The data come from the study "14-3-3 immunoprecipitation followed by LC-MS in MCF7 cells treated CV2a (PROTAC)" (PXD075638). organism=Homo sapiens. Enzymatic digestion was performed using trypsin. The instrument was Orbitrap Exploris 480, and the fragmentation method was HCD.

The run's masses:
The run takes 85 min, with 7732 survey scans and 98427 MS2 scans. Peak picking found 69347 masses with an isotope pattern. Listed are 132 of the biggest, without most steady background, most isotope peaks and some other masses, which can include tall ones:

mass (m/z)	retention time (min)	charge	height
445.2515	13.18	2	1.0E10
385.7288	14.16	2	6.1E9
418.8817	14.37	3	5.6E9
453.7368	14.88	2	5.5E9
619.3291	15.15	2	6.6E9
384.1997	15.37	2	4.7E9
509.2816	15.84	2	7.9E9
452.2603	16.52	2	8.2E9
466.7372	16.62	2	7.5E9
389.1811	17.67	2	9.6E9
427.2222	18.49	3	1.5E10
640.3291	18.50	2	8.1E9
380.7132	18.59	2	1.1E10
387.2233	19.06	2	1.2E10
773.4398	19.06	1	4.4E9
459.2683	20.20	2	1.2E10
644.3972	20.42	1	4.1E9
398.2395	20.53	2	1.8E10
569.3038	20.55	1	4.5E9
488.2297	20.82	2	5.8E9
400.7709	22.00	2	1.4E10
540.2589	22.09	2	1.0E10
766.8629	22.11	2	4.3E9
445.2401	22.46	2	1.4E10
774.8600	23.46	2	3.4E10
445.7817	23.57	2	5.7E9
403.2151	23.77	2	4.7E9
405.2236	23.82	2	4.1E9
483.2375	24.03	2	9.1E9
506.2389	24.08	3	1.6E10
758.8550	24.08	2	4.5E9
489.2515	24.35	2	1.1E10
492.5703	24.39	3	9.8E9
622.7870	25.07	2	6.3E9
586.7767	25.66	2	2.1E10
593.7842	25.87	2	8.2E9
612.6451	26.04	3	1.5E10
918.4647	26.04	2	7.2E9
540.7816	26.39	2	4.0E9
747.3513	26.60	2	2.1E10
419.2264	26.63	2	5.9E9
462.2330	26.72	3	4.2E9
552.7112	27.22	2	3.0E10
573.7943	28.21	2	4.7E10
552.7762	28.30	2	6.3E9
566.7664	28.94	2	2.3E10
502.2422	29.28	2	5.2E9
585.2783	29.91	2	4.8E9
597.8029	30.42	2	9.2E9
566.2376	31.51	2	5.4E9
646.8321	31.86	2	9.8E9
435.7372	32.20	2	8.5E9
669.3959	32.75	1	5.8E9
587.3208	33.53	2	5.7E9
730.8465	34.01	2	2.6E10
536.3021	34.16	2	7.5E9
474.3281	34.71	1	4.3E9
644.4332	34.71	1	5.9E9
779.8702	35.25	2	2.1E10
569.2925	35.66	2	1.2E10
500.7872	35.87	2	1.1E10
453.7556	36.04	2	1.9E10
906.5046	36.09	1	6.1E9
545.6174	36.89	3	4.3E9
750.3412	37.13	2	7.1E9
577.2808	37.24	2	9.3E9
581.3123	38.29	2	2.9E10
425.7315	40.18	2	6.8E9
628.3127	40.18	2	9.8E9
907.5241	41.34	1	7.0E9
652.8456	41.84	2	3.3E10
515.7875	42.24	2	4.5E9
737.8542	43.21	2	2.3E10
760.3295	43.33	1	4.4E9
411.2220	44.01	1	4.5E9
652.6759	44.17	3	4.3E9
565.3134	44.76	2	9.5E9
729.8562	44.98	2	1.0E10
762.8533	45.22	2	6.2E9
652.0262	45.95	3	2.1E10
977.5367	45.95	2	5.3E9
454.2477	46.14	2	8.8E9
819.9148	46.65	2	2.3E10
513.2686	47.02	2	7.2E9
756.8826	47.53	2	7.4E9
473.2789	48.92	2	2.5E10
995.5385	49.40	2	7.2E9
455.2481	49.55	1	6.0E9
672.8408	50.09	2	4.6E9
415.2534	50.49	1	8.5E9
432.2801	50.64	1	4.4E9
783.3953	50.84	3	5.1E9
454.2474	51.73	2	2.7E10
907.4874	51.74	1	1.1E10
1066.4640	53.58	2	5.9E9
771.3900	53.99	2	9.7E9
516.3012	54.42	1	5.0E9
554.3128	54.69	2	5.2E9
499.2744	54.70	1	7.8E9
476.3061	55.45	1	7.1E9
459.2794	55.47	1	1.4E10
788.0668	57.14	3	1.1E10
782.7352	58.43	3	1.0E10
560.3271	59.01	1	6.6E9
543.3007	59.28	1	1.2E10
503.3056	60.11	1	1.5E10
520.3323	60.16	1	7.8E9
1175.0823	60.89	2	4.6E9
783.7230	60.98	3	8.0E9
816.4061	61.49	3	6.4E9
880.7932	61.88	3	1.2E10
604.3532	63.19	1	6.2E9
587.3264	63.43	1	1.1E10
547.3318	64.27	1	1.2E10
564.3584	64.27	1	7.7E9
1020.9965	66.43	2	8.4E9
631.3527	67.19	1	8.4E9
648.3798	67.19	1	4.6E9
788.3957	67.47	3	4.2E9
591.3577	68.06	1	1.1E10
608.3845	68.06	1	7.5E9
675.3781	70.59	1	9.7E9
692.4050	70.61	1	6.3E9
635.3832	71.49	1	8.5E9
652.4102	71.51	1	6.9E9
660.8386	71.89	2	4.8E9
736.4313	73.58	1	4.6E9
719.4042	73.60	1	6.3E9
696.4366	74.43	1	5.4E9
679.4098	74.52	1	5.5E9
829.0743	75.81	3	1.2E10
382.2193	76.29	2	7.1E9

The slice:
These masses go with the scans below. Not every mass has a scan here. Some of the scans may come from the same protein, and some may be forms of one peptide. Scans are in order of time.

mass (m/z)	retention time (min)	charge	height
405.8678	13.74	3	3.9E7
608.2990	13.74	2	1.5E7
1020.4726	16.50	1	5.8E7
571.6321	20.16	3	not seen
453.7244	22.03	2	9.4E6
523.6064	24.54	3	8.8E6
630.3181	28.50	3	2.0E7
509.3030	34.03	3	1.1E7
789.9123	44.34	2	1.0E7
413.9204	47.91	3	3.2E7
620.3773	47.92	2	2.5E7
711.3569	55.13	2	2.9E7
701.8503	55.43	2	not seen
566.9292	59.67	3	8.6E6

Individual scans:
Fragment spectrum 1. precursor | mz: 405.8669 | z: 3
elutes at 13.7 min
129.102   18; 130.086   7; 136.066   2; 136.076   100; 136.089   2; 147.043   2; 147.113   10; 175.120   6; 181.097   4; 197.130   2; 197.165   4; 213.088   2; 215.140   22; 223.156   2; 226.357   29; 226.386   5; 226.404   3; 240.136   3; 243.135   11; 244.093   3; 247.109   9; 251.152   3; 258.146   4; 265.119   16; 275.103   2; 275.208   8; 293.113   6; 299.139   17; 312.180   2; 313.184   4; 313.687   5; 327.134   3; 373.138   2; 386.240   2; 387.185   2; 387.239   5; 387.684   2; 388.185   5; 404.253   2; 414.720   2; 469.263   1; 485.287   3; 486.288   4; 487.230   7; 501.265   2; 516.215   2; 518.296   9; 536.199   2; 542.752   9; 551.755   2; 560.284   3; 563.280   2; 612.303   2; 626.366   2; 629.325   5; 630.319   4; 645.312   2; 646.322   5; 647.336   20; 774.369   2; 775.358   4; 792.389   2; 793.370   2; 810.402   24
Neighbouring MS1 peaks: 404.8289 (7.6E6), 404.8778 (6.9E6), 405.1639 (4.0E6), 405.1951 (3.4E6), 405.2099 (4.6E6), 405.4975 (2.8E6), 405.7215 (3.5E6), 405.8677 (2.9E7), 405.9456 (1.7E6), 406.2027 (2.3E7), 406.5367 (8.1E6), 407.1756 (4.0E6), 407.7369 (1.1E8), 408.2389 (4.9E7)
Suggested sequence: LEYYENEKK (confident)
Peak identities: 147.113 = y1 | 275.208 = y2 | 404.253 = y3 | 518.296 = y4 | 647.336 = y5 | 810.402 = y6 | 487.230 = y7^2 | 551.755 = y8^2 | 243.135 = b2 | 129.102 = y1-H2O | 130.086 = y1-NH3 | 386.240 = y3-H2O | 501.265 = y4-NH3 | 629.325 = y5-H2O | 630.319 = y5-NH3 | 792.389 = y6-H2O | 793.370 = y6-NH3 | 542.752 = y8-H2O^2 | 388.185 = b3-H2O | 215.140 = a2 | 240.136 = internal EK-H2O | 244.093 = internal EN | 258.146 = internal EK | 265.119 = internal EY-CO | 275.103 = internal EY-H2O | 293.113 = internal EY | 299.139 = internal YY-CO | 327.134 = internal YY | 373.138 = internal ENE | 536.199 = internal YENE | 136.076 = immonium Y

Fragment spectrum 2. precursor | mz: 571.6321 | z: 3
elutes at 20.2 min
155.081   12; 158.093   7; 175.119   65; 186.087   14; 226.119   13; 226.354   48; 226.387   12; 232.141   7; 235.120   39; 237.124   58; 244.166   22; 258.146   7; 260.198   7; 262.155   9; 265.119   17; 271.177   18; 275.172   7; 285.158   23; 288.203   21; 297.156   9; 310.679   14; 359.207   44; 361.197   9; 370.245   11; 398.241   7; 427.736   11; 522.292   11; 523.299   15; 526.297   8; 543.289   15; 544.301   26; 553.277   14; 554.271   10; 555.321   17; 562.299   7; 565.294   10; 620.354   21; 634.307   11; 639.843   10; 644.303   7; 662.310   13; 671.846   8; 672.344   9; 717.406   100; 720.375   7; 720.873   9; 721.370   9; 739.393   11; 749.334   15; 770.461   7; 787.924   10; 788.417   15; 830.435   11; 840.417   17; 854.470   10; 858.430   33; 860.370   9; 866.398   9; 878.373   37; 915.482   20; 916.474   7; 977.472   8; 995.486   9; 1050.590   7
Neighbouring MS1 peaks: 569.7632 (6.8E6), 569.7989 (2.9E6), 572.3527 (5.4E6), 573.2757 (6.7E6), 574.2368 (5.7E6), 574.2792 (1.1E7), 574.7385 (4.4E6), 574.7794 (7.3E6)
Suggested sequence: HPGAAPMPVHPPPPGPR with an M+1 precursor (confident)
Peak identities: 175.119 = y1 | 523.299 = y5 | 262.155 = y5^2 | 620.354 = y6 | 310.679 = y6^2 | 717.406 = y7 | 359.207 = y7^2 | 854.470 = y8 | 427.736 = y8^2 | 1050.590 = y10 | 639.843 = y12^2 | 739.393 = y15^2 | 787.924 = y16^2 | 235.120 = b2 | 662.310 = b7 | 858.430 = b9 | 995.486 = b10 | 720.873 = b15^2 | 158.093 = y1-NH3 | 644.303 = b7-H2O | 840.417 = b9-H2O | 977.472 = b10-H2O | 830.435 = a9 | 565.294 = parent-H2O^3 | 155.081 = internal PG | 226.119 = internal PGA | 297.156 = internal PGAA | 721.370 = b15^2 iso1

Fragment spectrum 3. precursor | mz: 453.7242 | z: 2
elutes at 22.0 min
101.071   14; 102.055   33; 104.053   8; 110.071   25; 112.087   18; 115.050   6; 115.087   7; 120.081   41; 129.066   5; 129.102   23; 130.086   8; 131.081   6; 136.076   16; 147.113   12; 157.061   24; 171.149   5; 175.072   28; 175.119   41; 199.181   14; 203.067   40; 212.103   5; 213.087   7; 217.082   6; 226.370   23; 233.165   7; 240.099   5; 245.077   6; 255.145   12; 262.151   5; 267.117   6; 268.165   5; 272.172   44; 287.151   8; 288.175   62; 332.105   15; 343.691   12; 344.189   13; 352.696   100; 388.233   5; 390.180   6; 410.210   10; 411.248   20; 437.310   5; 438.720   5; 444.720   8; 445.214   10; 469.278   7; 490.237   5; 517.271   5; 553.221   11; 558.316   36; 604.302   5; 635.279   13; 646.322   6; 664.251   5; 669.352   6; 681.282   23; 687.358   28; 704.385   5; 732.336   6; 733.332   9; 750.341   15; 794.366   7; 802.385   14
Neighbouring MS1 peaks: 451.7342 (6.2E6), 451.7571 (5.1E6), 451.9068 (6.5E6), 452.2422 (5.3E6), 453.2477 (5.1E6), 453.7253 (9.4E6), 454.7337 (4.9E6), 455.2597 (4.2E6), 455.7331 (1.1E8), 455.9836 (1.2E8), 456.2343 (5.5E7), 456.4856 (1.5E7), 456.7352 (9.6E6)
Suggested sequence: SDEFRPR (fairly confident)
Peak identities: 175.119 = y1 | 272.172 = y2 | 288.175 = y4^2 | 704.385 = y5 | 352.696 = y5^2 | 410.210 = y6^2 | 203.067 = b2 | 332.105 = b3 | 635.279 = b5 | 732.336 = b6 | 255.145 = y2-NH3 | 411.248 = y3-NH3 | 558.316 = y4-NH3 | 687.358 = y5-NH3 | 343.691 = y5-H2O^2 | 802.385 = y6-NH3 | 175.072 = a2 | 444.720 = parent-H2O^2 | 445.214 = parent-NH3^2 | 217.082 = internal DE-CO | 245.077 = internal DE | 102.055 = immonium E | 112.087 = immonium R-NH3 | 120.081 = immonium F

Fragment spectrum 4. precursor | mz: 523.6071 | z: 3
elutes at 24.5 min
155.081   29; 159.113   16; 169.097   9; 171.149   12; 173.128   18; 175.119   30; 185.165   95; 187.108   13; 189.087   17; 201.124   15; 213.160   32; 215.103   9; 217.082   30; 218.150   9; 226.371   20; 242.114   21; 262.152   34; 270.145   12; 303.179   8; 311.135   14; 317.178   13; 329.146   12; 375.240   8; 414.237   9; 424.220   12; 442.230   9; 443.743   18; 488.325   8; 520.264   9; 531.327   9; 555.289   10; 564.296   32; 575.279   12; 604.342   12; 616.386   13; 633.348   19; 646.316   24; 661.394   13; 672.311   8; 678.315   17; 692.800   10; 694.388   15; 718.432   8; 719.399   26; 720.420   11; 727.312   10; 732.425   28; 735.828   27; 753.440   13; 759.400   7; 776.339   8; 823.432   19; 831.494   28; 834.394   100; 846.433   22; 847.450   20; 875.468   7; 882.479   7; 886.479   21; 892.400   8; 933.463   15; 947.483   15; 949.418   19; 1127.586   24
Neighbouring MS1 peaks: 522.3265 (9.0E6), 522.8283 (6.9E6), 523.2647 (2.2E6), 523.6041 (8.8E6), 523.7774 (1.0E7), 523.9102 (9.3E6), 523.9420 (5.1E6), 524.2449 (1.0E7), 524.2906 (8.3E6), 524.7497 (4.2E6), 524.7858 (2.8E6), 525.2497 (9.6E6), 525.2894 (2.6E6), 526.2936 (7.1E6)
Suggested sequence: no reliable match

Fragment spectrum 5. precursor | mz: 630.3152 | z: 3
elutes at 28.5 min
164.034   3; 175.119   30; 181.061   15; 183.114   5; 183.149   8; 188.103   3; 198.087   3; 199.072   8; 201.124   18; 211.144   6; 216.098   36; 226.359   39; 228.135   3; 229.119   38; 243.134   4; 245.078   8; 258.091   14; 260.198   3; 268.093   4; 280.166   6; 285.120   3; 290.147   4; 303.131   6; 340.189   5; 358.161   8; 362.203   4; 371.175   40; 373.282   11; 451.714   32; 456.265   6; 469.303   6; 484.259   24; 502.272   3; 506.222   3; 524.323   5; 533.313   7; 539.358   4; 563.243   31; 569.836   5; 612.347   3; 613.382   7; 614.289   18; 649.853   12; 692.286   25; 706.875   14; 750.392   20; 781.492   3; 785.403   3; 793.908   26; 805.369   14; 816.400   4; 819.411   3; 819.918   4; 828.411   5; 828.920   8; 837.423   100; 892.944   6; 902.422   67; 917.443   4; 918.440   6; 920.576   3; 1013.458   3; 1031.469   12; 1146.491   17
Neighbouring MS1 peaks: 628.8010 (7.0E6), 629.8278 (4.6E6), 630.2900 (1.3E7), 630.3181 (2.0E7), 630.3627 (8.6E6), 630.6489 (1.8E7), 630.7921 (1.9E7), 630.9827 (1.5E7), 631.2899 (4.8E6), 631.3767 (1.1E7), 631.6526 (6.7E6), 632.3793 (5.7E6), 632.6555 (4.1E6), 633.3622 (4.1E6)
Suggested sequence: SQSSSNC[+57.0215]SNPISVPLRR (confident)
Peak identities: 175.119 = y1 | 469.303 = y8^2 | 569.836 = y10^2 | 649.853 = y11^2 | 706.875 = y12^2 | 750.392 = y13^2 | 793.908 = y14^2 | 837.423 = y15^2 | 216.098 = b2 | 303.131 = b3 | 920.576 = y8-NH3 | 828.411 = y15-H2O^2 | 892.944 = y16-NH3^2 | 198.087 = b2-H2O | 199.072 = b2-NH3 | 285.120 = b3-H2O | 188.103 = a2 | 828.920 = y15-H2O^2 iso1
Likely co-fragmented peptide: IDEPLEGSEDR [z=2] - 229.119 = b2 | 290.147 = y2 | 358.161 = b3 | 506.222 = y4 | 563.243 = y5 | 692.286 = y6 | 805.369 = y7 | 902.422 = y8 | 1031.469 = y9 | 1146.491 = y10

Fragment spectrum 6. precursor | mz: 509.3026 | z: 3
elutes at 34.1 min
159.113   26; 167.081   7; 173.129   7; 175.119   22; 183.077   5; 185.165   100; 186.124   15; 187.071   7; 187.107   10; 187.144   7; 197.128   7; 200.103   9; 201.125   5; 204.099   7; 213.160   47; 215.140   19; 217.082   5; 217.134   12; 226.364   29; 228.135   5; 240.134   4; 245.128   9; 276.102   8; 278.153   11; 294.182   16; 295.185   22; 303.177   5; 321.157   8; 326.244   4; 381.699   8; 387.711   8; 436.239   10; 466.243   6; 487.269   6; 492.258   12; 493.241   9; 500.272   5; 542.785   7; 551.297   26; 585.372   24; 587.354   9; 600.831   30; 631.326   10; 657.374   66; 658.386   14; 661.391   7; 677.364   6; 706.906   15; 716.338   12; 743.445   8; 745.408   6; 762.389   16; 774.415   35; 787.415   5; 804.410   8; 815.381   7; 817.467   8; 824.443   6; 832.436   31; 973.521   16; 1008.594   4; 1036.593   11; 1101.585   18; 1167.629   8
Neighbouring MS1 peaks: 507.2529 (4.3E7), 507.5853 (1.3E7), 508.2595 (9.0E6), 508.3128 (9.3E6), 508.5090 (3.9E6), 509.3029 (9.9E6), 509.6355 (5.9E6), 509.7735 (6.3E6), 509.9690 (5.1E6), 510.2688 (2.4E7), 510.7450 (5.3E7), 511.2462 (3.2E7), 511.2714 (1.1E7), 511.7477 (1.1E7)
Suggested sequence: IVLVQSVRPGGAAMK (confident)
Peak identities: 278.153 = y2 | 631.326 = y7 | 973.521 = y10 | 487.269 = y10^2 | 1101.585 = y11 | 551.297 = y11^2 | 600.831 = y12^2 | 657.374 = y13^2 | 706.906 = y14^2 | 213.160 = b2 | 326.244 = b3 | 542.785 = y11-NH3^2 | 185.165 = a2 | 200.103 = internal GAA

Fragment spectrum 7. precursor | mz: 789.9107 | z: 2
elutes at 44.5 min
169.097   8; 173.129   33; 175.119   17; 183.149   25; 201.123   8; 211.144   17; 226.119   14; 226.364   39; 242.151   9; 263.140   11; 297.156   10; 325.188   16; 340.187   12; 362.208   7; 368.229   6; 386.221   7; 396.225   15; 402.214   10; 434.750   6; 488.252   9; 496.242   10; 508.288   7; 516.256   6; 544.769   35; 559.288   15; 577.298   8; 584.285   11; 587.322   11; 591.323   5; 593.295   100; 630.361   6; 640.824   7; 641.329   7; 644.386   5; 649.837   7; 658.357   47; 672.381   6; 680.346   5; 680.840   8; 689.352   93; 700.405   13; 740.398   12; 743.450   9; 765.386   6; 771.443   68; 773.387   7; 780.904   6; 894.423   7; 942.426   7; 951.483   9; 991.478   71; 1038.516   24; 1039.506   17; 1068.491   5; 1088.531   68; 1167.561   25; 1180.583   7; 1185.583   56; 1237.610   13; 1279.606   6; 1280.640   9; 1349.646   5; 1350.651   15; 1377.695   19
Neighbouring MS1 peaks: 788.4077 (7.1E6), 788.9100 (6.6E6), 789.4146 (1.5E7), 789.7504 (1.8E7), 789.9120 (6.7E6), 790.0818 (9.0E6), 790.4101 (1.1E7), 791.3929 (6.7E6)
Suggested sequence: SIPLESC[+57.0215]FNINKR with an M+1 precursor (confident)
Peak identities: 175.119 = y1 | 644.386 = y5 | 951.483 = y7 | 1038.516 = y8 | 1167.561 = y9 | 584.285 = y9^2 | 1280.640 = y10 | 640.824 = y10^2 | 1377.695 = y11 | 689.352 = y11^2 | 201.123 = b2 | 680.346 = y11-H2O^2 | 680.840 = y11-NH3^2 | 173.129 = a2 | 340.187 = internal PLE | 641.329 = y10^2 iso1

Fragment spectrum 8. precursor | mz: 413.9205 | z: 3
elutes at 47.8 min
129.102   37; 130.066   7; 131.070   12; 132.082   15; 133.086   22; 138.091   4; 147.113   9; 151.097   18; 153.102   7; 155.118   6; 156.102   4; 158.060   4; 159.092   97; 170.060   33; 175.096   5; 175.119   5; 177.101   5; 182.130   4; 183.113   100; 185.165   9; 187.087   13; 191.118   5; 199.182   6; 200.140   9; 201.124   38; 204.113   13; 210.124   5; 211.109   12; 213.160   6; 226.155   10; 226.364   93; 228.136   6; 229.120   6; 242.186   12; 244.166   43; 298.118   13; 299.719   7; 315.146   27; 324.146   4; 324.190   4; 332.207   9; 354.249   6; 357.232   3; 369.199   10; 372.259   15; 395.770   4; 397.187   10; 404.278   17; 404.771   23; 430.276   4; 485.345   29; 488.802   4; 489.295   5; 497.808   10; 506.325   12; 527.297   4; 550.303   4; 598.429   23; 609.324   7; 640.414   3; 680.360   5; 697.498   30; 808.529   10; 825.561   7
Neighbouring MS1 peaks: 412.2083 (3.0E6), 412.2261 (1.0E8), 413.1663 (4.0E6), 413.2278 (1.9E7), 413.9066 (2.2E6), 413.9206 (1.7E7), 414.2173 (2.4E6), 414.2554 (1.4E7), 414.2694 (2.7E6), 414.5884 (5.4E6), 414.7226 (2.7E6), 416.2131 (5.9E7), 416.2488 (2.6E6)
Suggested sequence: EVWQVILKPK (confident)
Peak identities: 147.113 = y1 | 244.166 = y2 | 372.259 = y3 | 485.345 = y4 | 598.429 = y5 | 299.719 = y5^2 | 697.498 = y6 | 825.561 = y7 | 506.325 = y8^2 | 229.120 = b2 | 129.102 = y1-H2O | 226.155 = y2-H2O | 354.249 = y3-H2O | 808.529 = y7-NH3 | 404.771 = y7-NH3^2 | 497.808 = y8-NH3^2 | 211.109 = b2-H2O | 397.187 = b3-H2O | 201.124 = a2 | 527.297 = internal WQVI | 159.092 = immonium W

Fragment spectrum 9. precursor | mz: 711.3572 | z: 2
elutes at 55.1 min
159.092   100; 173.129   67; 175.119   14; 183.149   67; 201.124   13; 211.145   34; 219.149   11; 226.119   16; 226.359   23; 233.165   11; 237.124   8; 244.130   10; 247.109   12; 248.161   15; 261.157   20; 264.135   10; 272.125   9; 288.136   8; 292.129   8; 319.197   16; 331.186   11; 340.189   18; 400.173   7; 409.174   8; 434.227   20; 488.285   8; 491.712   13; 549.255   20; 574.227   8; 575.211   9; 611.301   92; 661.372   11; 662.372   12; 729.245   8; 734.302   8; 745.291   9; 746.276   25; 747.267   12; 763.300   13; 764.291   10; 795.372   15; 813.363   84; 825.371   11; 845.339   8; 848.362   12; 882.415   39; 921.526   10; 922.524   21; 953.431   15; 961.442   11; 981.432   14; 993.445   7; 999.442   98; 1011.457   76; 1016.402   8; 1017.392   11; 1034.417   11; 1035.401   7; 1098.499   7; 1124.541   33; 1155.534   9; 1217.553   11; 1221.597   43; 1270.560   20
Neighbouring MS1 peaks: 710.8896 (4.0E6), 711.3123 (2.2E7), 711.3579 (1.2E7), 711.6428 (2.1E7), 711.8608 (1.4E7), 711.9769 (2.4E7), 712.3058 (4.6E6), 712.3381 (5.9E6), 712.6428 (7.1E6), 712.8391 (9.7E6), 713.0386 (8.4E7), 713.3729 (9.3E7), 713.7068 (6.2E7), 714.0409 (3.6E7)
Suggested sequence: SIPLESC[+57.0215]FNINK (confident)
Peak identities: 261.157 = y2 | 488.285 = y4 | 882.415 = y7 | 1011.457 = y8 | 1124.541 = y9 | 1221.597 = y10 | 611.301 = y10^2 | 201.124 = b2 | 244.130 = y2-NH3 | 993.445 = y8-H2O | 173.129 = a2 | 340.189 = internal PLE
Likely co-fragmented peptide: QYANDNGVDGVWTYDDATK [z=3] - 248.161 = y2 | 292.129 = b2 | 319.197 = y3 | 434.227 = y4 | 549.255 = y5 | 763.300 = b7 | 813.363 = y7 | 999.442 = y8 | 1034.417 = b10 | 1155.534 = y10 | 1270.560 = y11

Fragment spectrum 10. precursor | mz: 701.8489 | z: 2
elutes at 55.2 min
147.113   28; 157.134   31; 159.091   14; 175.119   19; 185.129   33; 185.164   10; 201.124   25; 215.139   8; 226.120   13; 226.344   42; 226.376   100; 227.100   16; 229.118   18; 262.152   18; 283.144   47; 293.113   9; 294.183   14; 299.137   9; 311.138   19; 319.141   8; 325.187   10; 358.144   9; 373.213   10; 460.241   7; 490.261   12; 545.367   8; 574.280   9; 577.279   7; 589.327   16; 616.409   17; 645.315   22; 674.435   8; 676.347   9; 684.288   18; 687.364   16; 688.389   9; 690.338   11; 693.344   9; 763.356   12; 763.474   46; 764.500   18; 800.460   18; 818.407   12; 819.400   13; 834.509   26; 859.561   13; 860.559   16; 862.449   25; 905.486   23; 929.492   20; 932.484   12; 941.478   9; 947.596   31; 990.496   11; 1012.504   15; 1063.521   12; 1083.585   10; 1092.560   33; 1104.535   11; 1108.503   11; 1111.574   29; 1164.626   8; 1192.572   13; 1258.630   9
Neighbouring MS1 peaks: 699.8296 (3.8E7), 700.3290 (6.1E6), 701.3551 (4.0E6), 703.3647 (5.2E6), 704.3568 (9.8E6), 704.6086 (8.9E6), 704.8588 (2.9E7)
Suggested sequence: IPEMLQ[+0.9840]AEIDSR (fairly confident)
Peak identities: 175.119 = y1 | 262.152 = y2 | 490.261 = y4 | 690.338 = y6 | 819.400 = y7 | 932.484 = y8 | 1063.521 = y9 | 1192.572 = y10 | 645.315 = y11^2 | 693.344 = parent-NH3^2

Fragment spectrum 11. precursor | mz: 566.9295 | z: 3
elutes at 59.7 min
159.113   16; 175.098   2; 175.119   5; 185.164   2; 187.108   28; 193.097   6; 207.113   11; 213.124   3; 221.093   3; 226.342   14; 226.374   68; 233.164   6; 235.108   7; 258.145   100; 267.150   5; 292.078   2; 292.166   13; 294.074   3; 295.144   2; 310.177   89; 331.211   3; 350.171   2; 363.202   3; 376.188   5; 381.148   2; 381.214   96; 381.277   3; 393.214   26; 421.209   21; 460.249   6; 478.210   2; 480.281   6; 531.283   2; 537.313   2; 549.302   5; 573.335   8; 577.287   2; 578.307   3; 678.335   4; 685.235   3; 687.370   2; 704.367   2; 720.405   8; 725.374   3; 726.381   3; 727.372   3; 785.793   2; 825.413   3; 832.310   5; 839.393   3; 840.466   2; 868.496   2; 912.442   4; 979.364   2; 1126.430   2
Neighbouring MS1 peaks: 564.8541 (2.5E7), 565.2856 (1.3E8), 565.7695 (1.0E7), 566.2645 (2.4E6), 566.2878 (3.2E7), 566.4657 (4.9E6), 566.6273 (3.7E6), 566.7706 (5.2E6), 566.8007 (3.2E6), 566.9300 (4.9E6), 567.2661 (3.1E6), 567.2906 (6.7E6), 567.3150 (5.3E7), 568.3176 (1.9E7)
Suggested sequence: C[+57.0215]GHSENFFFIEVGR (fairly confident)
Peak identities: 175.119 = y1 | 331.211 = y3 | 460.249 = y4 | 573.335 = y5 | 720.405 = y6 | 685.235 = b6 | 832.310 = b7 | 979.364 = b8 | 1126.430 = b9

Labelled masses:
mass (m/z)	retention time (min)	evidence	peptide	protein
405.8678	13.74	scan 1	LEYYENEKK	IRS1
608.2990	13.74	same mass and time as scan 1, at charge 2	LEYYENEKK	IRS1
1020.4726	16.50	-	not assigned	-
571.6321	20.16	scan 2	HPGAAPMPVHPPPPGPR with an M+1 precursor	ARHGEF11
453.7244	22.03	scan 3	SDEFRPR	IRS1
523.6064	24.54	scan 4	not assigned	-
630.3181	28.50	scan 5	SQSSSNC[+57.0215]SNPISVPLRR	IRS1
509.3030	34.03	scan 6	IVLVQSVRPGGAAMK	ARHGEF11
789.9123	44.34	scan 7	SIPLESC[+57.0215]FNINKR with an M+1 precursor	IRS1
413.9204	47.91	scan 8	EVWQVILKPK	IRS1
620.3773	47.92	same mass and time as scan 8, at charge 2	EVWQVILKPK	IRS1
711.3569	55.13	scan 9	SIPLESC[+57.0215]FNINK	IRS1
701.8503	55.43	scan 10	IPEMLQ[+0.9840]AEIDSR	ARHGEF11
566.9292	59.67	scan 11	C[+57.0215]GHSENFFFIEVGR	IRS1

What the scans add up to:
- Scans 1, 3, 5, 7, 8, 9 and 11: 7 peptides of Insulin receptor substrate 1 (IRS1, P35568). These scans cover residues 44-52, 63-75, 162-171, 214-227, 261-267 and 270-286 of its 1242 residues.
- Scans 2, 6 and 10: 3 peptides of Rho guanine nucleotide exchange factor 11 (ARHGEF11, O15085). These scans cover residues 66-80, 379-390 and 1084-1100 of its 1522 residues.